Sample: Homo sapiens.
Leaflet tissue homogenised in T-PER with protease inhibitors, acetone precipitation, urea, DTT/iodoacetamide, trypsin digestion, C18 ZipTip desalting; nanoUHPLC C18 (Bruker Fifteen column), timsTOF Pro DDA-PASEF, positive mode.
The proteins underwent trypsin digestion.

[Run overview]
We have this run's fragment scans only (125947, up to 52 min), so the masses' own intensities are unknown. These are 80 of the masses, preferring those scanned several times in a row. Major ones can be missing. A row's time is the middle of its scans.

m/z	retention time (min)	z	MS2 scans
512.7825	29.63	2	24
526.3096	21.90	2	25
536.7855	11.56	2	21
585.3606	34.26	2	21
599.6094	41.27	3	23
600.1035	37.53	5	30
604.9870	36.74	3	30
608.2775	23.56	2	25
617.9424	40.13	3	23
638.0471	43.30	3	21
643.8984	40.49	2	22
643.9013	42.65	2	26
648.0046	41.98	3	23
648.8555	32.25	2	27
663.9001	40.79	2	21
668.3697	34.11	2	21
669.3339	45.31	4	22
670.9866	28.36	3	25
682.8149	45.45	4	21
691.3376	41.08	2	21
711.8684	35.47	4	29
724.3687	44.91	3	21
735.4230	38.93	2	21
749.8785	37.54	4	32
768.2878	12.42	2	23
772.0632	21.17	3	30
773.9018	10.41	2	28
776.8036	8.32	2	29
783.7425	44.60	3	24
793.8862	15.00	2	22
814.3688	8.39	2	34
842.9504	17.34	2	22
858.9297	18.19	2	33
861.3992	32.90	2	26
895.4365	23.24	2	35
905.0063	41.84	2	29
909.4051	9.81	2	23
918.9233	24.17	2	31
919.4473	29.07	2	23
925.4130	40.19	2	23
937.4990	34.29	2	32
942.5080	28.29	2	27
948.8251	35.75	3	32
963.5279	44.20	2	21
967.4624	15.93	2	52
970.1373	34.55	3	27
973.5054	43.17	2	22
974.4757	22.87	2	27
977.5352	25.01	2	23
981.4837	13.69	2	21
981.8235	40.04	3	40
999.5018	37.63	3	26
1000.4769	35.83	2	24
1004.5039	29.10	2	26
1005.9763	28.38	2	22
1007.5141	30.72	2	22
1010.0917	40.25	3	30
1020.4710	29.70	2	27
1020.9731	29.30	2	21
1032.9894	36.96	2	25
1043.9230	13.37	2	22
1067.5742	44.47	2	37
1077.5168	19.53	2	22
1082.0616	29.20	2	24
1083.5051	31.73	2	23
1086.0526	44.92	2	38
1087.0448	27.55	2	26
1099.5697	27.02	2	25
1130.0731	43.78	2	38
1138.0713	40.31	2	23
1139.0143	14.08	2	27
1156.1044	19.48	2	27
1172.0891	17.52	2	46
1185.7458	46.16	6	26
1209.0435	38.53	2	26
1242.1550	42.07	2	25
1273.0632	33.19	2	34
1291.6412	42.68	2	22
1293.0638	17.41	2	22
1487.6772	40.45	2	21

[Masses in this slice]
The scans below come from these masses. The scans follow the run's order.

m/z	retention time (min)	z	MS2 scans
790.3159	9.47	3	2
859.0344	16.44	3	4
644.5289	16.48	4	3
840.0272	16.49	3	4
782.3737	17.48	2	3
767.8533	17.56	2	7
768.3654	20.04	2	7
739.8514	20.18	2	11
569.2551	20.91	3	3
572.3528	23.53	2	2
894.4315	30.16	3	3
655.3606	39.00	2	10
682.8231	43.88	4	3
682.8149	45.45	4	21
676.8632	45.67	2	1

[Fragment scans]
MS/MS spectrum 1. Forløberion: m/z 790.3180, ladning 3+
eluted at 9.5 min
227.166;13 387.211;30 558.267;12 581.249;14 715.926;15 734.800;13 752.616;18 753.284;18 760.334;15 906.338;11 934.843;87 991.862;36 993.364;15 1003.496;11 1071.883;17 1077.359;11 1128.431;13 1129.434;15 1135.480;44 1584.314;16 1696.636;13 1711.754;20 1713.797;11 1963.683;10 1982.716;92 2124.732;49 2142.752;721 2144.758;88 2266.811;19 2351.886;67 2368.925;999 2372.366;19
Assignments: y9 (1135.480) | y14 (1696.636) | y15(2+) +D (906.338) | y16(2+) +G (934.843) | y17 +N (1982.716) | y17(2+) (991.862) | y18 +C(cam) (2142.752) | y18(2+) (1071.883) | y19(2+) +L (1128.431) | y19(3+) (752.616) | b3 +LLC(cam) (387.211) | b5 +NG (558.267) | y18-18 (2124.732) | precursor (2368.925)
Rank 1: LLC(cam)NGDNDC(cam)GDQSDEANC(cam)RR (prob. 90%)

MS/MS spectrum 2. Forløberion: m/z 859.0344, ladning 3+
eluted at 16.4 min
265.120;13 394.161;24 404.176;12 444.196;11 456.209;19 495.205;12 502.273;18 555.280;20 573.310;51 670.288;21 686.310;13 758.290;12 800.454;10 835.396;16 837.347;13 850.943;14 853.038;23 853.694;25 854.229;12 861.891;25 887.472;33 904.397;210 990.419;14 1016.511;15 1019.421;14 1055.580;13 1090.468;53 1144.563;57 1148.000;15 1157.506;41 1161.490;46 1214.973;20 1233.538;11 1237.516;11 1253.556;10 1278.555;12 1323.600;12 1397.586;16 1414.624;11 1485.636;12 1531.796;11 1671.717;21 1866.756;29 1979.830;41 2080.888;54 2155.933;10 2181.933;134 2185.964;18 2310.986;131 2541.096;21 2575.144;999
Assignments: y5 (670.288) | y6(2+) +H (404.176) | y7 +P (904.397) | y8 +D (1019.421) | y9 +A (1090.468) | y10 +A (1161.490) | y15 (1866.756) | y16 +L (1979.830) | y16(2+) (990.419) | y17 +T (2080.888) | y18 +T (2181.933) | y19 +E (2310.986) | y20(2+) +Y (1237.516) | b2 +TY (265.120) | b3 +E (394.161) | b4 +T (495.205) | b11 (1414.624) | b12 +A (1485.636) | b14 +AD (1671.717) | b20(2+) (1214.973) | y7-17(2+) (444.196) | b11-17 (1397.586) | precursor-18(3+) (853.038) | internal PHEC(cam)YA (758.290)
Rank 1: TYETTLEK(cam)C(cam)C(cam)AAADPHEC(cam)YAK (prob. 50%); else TYETTLE(cam)KC(cam)C(cam)AAADPHEC(cam)YAK (prob. 20%)
Positional isomers that this scan does not fully resolve.

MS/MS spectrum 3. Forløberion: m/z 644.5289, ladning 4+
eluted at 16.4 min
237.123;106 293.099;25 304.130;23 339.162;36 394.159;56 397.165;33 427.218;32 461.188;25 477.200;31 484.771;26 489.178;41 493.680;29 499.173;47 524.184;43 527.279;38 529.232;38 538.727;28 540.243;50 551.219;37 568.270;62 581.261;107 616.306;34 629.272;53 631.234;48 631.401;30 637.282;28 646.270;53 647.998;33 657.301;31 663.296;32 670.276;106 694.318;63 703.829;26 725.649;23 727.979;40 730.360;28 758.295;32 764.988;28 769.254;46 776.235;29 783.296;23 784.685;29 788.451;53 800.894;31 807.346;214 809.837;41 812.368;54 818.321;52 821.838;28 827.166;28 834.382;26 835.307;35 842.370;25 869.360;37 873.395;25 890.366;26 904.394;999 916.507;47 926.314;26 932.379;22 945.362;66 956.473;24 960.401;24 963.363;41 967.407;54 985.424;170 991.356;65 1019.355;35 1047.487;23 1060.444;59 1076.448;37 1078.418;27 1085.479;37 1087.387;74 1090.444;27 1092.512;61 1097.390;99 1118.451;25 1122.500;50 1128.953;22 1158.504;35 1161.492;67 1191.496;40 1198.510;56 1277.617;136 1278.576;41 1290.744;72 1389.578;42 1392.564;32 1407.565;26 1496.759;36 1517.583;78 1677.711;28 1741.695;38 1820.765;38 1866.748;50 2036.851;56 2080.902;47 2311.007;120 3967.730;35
Assignments: y5 (670.276) | y6 +H (807.346) | y7 +P (904.394) | y9 +AD (1090.444) | y10 +A (1161.492) | y10(2+) (581.261) | y12 +C(cam)A (1392.564) | y14(2+) +K(cam)C(cam) (869.360) | y15 +E (1866.748) | y17 +TL (2080.902) | y18(3+) +T (727.979) | y19 +E (2311.007) | b3 +TYE (394.159) | b4-18 (477.200) | a2 (237.123)
Rank 1: TYETTLEK(cam)C(cam)C(cam)AAADPHEC(cam)YAK (prob. 85%)

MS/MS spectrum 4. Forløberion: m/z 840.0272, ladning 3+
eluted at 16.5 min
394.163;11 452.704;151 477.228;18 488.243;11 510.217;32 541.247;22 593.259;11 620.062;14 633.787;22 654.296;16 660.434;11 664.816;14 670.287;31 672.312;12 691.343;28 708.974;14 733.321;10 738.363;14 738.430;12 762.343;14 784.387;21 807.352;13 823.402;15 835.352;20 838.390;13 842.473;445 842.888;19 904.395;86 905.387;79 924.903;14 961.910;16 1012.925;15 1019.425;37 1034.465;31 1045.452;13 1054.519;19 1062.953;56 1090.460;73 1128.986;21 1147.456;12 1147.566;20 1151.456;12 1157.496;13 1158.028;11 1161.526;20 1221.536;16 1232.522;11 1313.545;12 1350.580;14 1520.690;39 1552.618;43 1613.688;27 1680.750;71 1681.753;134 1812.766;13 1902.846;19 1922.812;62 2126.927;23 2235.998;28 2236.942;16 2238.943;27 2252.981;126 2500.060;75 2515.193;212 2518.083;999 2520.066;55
Compared with scan 3, this peptide measures about 57.03 Da lighter. The peaks in common include scan 3's b3, y5, y6, y7 and y9. Moved by the same mass, divided by the ion's charge: that scan's y18(3+) to 708.974.
Assignments: y4 (541.247) | y5 +E (670.287) | y6 +H (807.352) | y7 +P (904.395) | y7(2+) (452.704) | y8 +D (1019.425) | y8(2+) (510.217) | y9 +A (1090.460) | y11 +AA (1232.522) | y13 +C(cam)C(cam) (1552.618) | y15(2+) +EK (905.387) | y16 +L (1922.812) | y16(2+) (961.910) | y18(2+) +TT (1062.953) | y18(3+) (708.974) | b3 +TYE (394.163) | b7 (838.390) | b16(2+) (924.903) | y19-17 (2236.942) | b6-18 (691.343) | precursor (2518.083)
Rank 1: TYETTLEKC(cam)C(cam)AAADPHEC(cam)YAK (prob. 99%)

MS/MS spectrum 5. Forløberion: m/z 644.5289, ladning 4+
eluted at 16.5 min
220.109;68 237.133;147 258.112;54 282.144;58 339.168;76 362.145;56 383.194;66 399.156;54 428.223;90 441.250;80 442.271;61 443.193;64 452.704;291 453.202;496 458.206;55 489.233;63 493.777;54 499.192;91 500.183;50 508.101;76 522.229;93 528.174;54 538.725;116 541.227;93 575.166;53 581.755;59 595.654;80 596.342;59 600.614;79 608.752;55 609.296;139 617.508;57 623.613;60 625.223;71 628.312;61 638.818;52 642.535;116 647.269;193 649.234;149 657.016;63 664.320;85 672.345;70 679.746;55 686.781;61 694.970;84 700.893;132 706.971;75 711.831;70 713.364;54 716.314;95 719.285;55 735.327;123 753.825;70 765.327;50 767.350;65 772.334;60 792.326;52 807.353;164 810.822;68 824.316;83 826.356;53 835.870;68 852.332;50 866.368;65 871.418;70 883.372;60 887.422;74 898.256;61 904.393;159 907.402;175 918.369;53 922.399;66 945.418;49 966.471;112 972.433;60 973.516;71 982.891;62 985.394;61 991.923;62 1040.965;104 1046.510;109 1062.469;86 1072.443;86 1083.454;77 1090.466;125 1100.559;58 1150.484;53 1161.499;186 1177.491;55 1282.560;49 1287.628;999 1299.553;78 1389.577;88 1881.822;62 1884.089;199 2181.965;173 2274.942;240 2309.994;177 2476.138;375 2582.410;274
Assignments: y6 (807.353) | y7 +P (904.393) | y7(2+) (452.704) | y9 +AD (1090.466) | y10 +A (1161.499) | y9-18 (1072.443)
Rank 1: (cam)-TYETTLEKC(cam)C(cam)AAADPHEC(cam)YAK (prob. 15%); else TYETTLEK(cam)C(cam)C(cam)AAADPHEC(cam)YAK (prob. 15%); else TYETTLE(cam)KC(cam)C(cam)AAADPHEC(cam)YAK (prob. 5%)
Positional isomers that this scan does not fully resolve.

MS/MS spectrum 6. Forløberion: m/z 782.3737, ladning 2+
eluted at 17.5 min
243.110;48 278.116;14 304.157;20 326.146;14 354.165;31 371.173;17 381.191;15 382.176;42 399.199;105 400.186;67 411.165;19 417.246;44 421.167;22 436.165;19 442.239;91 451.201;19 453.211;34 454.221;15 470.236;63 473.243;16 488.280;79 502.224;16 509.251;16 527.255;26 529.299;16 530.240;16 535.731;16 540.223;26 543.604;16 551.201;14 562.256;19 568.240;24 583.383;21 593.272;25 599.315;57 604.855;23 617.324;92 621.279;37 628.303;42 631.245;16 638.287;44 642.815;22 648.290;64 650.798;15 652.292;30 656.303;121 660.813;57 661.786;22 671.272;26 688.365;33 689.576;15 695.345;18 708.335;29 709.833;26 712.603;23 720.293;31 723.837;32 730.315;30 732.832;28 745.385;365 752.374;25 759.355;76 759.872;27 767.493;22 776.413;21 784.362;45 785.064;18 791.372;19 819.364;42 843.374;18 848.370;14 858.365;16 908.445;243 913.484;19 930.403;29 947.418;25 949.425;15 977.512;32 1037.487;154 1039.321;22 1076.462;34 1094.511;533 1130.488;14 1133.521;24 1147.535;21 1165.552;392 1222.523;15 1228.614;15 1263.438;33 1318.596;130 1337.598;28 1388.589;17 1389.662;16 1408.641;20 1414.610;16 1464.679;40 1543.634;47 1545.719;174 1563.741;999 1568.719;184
Assignments: y3 +ELR (417.246) | y4 +A (488.280) | y5 +E (617.324) | y8 +GAY (908.445) | y9 +E (1037.487) | y10 +G (1094.511) | b5 (470.236) | b6 +G (527.255) | b7 +E (656.303) | b9 +GA (784.362) | b10 +Y (947.418) | b11 +E (1076.462) | y5-18 (599.315) | y11-18 (1133.521) | b5-17 (453.211) | b6-18 (509.251) | b7-18 (638.287) | b10-17 (930.403) | a5 (442.239) | a7 (628.303) | precursor (1563.741) | internal QNVG (399.199)
Rank 1: AQNVGGEGAYEAELR (prob. 70%); else AQNVGEGGAYEAELR (prob. 5%)
Two adjacent residues could be the other way round.

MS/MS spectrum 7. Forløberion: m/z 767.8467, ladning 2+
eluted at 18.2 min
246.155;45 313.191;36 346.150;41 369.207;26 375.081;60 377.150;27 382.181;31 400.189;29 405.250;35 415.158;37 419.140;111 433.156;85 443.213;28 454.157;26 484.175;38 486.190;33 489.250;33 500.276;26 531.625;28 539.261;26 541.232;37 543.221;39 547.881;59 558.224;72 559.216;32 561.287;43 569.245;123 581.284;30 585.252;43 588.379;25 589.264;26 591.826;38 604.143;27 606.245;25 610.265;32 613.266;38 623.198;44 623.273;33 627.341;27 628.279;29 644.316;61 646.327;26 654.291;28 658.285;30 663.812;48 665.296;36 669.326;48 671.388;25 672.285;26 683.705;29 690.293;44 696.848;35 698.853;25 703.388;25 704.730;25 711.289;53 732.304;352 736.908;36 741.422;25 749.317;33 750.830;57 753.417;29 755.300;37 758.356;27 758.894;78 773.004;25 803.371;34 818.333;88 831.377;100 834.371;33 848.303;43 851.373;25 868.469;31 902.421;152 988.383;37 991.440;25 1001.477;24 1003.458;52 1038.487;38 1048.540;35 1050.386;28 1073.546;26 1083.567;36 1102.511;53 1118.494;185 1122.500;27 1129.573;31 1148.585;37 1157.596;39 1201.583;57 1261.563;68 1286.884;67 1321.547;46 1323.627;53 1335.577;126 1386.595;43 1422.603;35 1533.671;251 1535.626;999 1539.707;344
Assignments: y2 +AR (246.155) | y4 +YC(cam) (569.245) | y5 +Y (732.304) | y6 +V (831.377) | y7 +A (902.421) | y12(2+) (711.289) | b8 (803.371)
Rank 1: LTSEDSAVYYC(cam)AR (prob. 70%)

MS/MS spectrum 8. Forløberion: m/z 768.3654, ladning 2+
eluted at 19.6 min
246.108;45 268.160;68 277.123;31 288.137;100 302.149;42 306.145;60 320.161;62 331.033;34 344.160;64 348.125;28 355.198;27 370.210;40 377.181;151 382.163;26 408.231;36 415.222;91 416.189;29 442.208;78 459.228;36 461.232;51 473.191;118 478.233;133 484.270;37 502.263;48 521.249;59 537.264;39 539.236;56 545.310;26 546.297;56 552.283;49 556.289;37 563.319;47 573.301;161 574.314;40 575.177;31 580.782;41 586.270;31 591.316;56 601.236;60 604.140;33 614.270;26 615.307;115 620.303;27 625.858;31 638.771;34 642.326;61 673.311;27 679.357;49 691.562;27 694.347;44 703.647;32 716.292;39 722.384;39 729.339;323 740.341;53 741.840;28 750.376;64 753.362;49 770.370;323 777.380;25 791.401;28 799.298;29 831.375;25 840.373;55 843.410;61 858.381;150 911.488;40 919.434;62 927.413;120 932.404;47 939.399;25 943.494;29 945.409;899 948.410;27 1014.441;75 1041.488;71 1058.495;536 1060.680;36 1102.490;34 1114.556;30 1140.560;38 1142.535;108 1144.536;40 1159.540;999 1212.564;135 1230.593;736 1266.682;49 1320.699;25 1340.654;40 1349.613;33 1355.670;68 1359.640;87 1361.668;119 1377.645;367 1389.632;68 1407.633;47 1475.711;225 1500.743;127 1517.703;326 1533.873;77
Assignments: y5 (729.339) | y6 +E (858.381) | y7 +S (945.409) | y8 +L (1058.495) | y9 +T (1159.540) | y10 +A (1230.593) | y11 +F (1377.645) | b3 +GTF (306.145) | b4 +A (377.181) | b5 +T (478.233) | b6 +L (591.316) | b10 (1114.556) | b12 +C(cam)D (1389.632) | y6-18 (840.373) | y7-18 (927.413) | y9-17 (1142.535) | y10-18 (1212.564) | y11-18 (1359.640) | b3-18 (288.137) | b6-18 (573.301) | a6 (563.319) | internal TFA-18 (302.149) | internal TFA (320.161)
Rank 1: GTFATLSELH(cam)C(cam)DK (prob. 70%)

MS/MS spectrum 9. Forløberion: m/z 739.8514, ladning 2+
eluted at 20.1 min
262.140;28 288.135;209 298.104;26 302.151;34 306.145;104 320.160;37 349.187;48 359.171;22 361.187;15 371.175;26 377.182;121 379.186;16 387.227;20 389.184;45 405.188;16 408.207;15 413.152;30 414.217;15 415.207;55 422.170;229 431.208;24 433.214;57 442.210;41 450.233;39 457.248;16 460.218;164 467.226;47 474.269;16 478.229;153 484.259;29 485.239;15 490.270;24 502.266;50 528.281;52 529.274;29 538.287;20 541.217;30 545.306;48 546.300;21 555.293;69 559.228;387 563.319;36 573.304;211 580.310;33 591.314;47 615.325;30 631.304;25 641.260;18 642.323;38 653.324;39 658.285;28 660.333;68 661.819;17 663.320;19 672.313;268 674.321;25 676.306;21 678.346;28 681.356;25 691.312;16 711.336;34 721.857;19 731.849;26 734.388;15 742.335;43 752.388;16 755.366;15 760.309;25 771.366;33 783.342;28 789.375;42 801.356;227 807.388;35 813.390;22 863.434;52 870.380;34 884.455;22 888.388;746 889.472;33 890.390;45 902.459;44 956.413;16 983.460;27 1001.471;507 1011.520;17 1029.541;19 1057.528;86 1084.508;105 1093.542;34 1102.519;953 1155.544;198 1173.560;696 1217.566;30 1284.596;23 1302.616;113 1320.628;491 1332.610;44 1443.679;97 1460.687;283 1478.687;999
Assignments: y2 +DK (262.140) | y3 +C(cam) (422.170) | y4 +H (559.228) | y5 +L (672.313) | y6 +E (801.356) | y7 +S (888.388) | y8 +L (1001.471) | y9 +T (1102.519) | y10 +A (1173.560) | y11 +F (1320.628) | y12(2+) +T (711.336) | b3 +GTF (306.145) | b4 +A (377.182) | b5 +T (478.229) | b6 +L (591.314) | b7 +S (678.346) | b8 +E (807.388) | b10 +LH (1057.528) | b10(2+) (529.274) | b11 +C(cam) (1217.566) | y4-18 (541.217) | y6-18 (783.342) | y7-18 (870.380) | y8-18 (983.460) | y9-18 (1084.508) | y10-18 (1155.544) | y11-18 (1302.616) | b3-18 (288.135) | b4-18 (359.171) | b5-18 (460.218) | b6-18 (573.304) | b7-18 (660.333) | b8-18 (789.375) | b9-18 (902.459) | a4 (349.187) | a5 (450.233) | a6 (563.319) | a10 (1029.541) | precursor (1478.687) | internal TFA-18 (302.151) | internal TFA (320.160) | internal SELH (467.226)
Rank 1: GTFATLSELHC(cam)DK (prob. 99%)

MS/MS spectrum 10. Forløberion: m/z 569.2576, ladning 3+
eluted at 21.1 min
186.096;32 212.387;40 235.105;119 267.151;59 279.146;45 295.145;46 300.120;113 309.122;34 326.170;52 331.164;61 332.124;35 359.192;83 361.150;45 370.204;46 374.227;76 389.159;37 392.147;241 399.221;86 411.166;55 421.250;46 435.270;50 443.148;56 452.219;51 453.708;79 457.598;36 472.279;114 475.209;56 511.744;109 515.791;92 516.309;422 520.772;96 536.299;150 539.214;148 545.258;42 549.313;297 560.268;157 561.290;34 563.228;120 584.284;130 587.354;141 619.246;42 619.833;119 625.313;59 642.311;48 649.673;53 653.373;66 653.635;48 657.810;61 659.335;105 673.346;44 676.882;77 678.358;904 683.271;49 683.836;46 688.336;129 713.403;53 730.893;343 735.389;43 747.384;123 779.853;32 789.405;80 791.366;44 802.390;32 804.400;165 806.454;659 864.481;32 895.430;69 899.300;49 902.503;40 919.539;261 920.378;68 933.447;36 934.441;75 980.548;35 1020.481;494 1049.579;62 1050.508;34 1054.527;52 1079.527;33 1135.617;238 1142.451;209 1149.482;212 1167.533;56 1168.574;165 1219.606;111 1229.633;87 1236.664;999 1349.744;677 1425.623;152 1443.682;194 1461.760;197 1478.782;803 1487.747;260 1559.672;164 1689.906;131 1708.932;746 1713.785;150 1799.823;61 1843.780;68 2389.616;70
Assignments: y5 (516.309) | y6 +A (587.354) | y7 +C(cam) (747.384) | y8 +G (804.400) | y9 +E (933.447) | y10 +S (1020.481) | y11 +F (1167.533) | y11(2+) (584.284) | y12(2+) +F (657.810) | y13 +E (1443.682) | y14(2+) +D (779.853) | b3 +FDE (392.147) | b4 +F (539.214) | b14 (1559.672) | y13-18 (1425.623) | a2 (235.105)
Rank 1: FDEFFSEGC(cam)APGSKK (prob. 99%)

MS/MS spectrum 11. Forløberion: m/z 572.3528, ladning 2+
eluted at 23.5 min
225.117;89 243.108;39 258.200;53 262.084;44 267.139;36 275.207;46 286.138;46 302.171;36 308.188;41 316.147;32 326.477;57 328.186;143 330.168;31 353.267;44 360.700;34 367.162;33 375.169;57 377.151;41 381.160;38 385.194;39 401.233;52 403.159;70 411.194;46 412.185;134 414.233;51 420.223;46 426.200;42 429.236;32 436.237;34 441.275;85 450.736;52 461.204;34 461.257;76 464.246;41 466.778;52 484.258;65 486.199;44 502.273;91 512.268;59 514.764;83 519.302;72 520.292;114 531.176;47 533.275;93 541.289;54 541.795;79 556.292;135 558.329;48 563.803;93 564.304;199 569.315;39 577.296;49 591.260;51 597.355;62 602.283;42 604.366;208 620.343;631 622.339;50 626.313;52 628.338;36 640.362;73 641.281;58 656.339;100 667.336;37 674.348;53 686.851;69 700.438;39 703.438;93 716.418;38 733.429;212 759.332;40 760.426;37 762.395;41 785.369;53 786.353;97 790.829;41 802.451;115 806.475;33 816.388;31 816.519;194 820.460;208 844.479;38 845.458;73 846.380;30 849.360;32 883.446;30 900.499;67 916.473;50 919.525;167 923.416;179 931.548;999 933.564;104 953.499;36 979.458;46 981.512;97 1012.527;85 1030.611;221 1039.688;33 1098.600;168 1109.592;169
Assignments: y2 +KK (275.207) | y5 +SEL (604.366) | y6 +V (703.438) | y7 +L (816.519) | y8 +D (931.548) | y9 +V (1030.611) | b3 +IVD (328.186) | b4 +L (441.275) | internal SEL (330.168) | internal LVSE (429.236)
Rank 1: IVDLVSELKK (prob. 99%)

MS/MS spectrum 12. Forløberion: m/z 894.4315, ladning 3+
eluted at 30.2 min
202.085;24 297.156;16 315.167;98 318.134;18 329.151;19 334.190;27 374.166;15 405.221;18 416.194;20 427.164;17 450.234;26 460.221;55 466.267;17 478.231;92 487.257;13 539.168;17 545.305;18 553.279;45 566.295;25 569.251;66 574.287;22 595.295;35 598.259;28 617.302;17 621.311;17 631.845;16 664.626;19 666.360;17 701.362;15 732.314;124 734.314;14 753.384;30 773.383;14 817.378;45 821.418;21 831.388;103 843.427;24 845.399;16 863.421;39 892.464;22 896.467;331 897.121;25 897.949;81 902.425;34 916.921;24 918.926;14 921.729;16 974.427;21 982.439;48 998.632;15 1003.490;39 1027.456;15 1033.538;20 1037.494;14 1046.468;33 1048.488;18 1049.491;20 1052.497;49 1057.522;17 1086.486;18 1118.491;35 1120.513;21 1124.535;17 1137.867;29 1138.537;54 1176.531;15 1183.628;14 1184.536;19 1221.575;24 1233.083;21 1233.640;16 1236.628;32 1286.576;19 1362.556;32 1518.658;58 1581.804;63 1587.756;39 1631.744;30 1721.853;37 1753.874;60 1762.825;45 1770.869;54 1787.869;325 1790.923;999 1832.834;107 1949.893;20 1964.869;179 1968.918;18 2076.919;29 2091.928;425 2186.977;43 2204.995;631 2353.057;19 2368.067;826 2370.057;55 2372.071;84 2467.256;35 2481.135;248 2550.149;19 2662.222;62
Assignments: no assignments
Rank 1: not identified

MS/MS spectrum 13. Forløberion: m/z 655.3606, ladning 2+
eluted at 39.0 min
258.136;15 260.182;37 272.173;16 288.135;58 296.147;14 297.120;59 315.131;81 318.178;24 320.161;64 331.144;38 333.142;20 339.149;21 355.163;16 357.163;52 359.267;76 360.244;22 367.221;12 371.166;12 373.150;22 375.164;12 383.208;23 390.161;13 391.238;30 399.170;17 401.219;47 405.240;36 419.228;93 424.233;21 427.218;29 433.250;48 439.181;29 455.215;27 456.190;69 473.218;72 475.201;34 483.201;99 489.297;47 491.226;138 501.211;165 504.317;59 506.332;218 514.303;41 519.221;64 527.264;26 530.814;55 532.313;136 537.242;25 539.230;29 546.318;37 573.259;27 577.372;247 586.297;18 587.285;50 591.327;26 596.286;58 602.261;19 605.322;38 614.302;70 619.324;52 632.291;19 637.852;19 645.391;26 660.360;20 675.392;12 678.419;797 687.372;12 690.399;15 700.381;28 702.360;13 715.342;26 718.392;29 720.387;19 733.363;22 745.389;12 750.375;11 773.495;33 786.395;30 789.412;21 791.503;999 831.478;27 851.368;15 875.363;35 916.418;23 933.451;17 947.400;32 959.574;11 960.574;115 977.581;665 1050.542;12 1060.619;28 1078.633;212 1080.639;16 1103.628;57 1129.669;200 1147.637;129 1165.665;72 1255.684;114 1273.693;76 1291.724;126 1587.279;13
Assignments: y3 +VLK (359.267) | y4 +F (506.332) | y5 +A (577.372) | y6 +T (678.419) | y7 +L (791.503) | y8 +W (977.581) | y8(2+) (489.297) | y9 +T (1078.633) | y10 +S (1165.665) | b4 (333.142) | b5 +W (519.221) | b7 +LT (733.363) | b10 +AFV (1050.542) | y7-18 (773.495) | y8-18 (959.574) | y9-18 (1060.619) | y9-18(2+) (530.814) | b4-18 (315.131) | b5-18 (501.211) | b6-18 (614.302) | b7-18 (715.342) | b9-18 (933.451) | a5 (491.226) | internal TW (288.135) | internal TAF (320.161) | internal TWL-18 (383.208) | internal TWL (401.219) | internal TAFV (419.228)
Rank 1: GSSTWLTAFVLK (prob. 99%)

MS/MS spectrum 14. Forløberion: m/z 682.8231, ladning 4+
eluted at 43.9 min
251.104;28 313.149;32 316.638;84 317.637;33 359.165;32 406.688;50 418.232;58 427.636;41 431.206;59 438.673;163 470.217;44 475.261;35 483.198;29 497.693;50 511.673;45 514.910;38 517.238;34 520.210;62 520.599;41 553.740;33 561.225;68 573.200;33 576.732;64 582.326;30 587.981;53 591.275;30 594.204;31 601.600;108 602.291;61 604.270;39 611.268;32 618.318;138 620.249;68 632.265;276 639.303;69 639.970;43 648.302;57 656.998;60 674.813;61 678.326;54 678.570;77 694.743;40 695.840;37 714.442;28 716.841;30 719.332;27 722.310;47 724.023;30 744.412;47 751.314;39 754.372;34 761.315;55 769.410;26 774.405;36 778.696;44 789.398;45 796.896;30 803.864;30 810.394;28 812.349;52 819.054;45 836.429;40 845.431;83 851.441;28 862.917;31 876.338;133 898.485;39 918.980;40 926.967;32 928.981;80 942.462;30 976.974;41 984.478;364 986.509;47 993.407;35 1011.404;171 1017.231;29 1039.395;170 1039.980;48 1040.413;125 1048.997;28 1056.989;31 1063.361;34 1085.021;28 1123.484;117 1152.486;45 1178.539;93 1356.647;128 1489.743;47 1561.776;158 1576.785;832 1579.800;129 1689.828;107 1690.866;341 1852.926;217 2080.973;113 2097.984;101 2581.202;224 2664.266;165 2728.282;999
Assignments: y9 (1178.539) | y10(3+) +L (431.206) | y11(2+) +V (695.840) | y12 +V (1489.743) | y13 +S (1576.785) | y14(2+) +L (845.431) | y15 +Y (1852.926) | y15(2+) (926.967) | y15(3+) (618.318) | y16(2+) +D (984.478) | y17(2+) +E (1048.997) | b4 (561.225) | b5 +A (632.265) | b5(2+) (316.638) | b6 +E (761.315) | b7 +D (876.338) | b7(2+) (438.673) | b8 +Y (1039.395) | b8(2+) (520.210) | b9 +L (1152.486) | b10(2+) +S (620.249) | b12(2+) +VV (719.332) | y14-18(2+) (836.429) | a5 (604.270) | a8 (1011.404) | precursor-18(4+) (678.326) | precursor-17(4+) (678.570) | internal PC(cam)AED (573.200)
Rank 1: RM(ox)PC(cam)AEDYLSVVLNQLC(cam)VLHEK with a potassium ion in place of a proton (+37.956 Da) (unlocalised) (prob. 25%); else RMP(ox)C(cam)AEDYLSVVLNQLC(cam)VLHEK + a potassium ion in place of a proton (+37.956 Da) (site open) (prob. 10%)
Positional isomers that this scan does not fully resolve.

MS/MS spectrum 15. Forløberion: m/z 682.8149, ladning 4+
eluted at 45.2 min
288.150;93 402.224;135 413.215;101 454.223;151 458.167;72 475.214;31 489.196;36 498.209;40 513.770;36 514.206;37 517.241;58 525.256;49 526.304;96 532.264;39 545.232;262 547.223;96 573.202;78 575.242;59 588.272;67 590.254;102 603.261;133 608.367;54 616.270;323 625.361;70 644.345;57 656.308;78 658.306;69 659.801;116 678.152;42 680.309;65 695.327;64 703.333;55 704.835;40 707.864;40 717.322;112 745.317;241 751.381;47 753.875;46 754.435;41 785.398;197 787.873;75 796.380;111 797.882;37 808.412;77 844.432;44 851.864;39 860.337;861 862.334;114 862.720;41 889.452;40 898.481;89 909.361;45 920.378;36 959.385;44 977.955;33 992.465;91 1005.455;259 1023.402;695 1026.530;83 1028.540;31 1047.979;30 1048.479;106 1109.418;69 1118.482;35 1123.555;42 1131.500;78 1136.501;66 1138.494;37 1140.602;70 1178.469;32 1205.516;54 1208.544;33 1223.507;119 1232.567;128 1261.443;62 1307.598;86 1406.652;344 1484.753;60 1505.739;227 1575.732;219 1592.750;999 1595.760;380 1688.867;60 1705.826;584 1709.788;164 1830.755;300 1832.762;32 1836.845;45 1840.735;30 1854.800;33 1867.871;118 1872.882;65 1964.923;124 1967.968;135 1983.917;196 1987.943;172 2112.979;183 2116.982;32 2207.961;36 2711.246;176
Assignments: y3 +HEK (413.215) | y4 +L (526.304) | y5 +V (625.361) | y6 +C(cam) (785.398) | y7 +L (898.481) | y8 +Q (1026.530) | y8(2+) (513.770) | y9 +N (1140.602) | y16 (1967.968) | b2 +RM (288.150) | b14(2+) (851.864) | b15 +Q (1830.755) | y9-17 (1123.555)
Rank 1: RMP(ox)C(cam)AEDYLSVVLNQLC(cam)VLHEK and a calcium ion in place of two protons (+37.947 Da), position not fixed by the fragments (prob. 30%); else RM(ox)PC(cam)AEDYLSVVLNQLC(cam)VLHEK and a calcium ion in place of two protons (+37.947 Da), position not fixed by the fragments (prob. 10%)
Positional isomers that this scan does not fully resolve.

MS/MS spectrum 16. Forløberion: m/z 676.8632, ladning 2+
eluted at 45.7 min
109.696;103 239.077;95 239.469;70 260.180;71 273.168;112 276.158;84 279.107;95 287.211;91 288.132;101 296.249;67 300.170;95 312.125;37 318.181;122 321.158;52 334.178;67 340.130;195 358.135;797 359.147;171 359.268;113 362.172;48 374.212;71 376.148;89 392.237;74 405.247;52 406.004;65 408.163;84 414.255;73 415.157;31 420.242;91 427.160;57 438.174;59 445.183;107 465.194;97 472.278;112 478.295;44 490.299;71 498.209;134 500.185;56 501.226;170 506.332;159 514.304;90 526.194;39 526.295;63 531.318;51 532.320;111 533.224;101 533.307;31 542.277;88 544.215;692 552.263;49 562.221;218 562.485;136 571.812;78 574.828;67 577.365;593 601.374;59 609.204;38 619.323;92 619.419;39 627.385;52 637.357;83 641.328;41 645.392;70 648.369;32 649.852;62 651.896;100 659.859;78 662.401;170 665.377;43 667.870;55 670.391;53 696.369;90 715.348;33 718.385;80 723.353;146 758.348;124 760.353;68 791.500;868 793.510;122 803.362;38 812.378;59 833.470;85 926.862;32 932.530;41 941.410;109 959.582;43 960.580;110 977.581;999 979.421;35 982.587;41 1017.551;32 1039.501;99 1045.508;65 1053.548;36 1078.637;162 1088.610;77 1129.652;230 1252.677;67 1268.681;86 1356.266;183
Relative to scan 13, the neutral mass is about 43.01 Da heavier. Recurring here: that scan's y3, y4, y5, y7, y8 and y9. Moved by the same mass: that scan's b4 to 376.148, b5 to 562.221.
Assignments: y3 +VLK (359.268) | y4 +F (506.332) | y5 +A (577.365) | y7 +LT (791.500) | y8 +W (977.581) | y9 +T (1078.637) | y11 +SS (1252.677) | b4 (376.148) | b5 +W (562.221) | y8-18 (959.582) | y10-17(2+) (574.828) | b4-18 (358.135) | b5-18 (544.215) | b7-18 (758.348) | precursor-18(2+) (667.870) | internal TW (288.132) | internal WL (300.170) | internal AFV (318.181)
Rank 1: (carb)-GSSTWLTAFVLK (prob. 90%)

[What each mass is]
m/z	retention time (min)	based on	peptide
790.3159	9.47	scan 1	LLC(cam)NGDNDC(cam)GDQSDEANC(cam)RR
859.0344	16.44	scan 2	TYETTLEK(cam)C(cam)C(cam)AAADPHEC(cam)YAK (uncertain)
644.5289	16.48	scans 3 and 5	TYETTLEK(cam)C(cam)C(cam)AAADPHEC(cam)YAK
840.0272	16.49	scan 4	TYETTLEKC(cam)C(cam)AAADPHEC(cam)YAK
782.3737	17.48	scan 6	AQNVGGEGAYEAELR (uncertain)
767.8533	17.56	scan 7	LTSEDSAVYYC(cam)AR (uncertain)
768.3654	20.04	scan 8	GTFATLSELH(cam)C(cam)DK (uncertain)
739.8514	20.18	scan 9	GTFATLSELHC(cam)DK
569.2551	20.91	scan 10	FDEFFSEGC(cam)APGSKK
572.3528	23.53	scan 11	IVDLVSELKK
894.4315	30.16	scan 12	unknown
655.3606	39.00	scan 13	GSSTWLTAFVLK
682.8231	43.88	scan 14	RM(ox)PC(cam)AEDYLSVVLNQLC(cam)VLHEK with a potassium ion in place of a proton (+37.956 Da) (unlocalised) (only a guess)
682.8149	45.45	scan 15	RMP(ox)C(cam)AEDYLSVVLNQLC(cam)VLHEK with a calcium ion in place of two protons (+37.947 Da); the site is not settled (only a guess)
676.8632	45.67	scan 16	(carb)-GSSTWLTAFVLK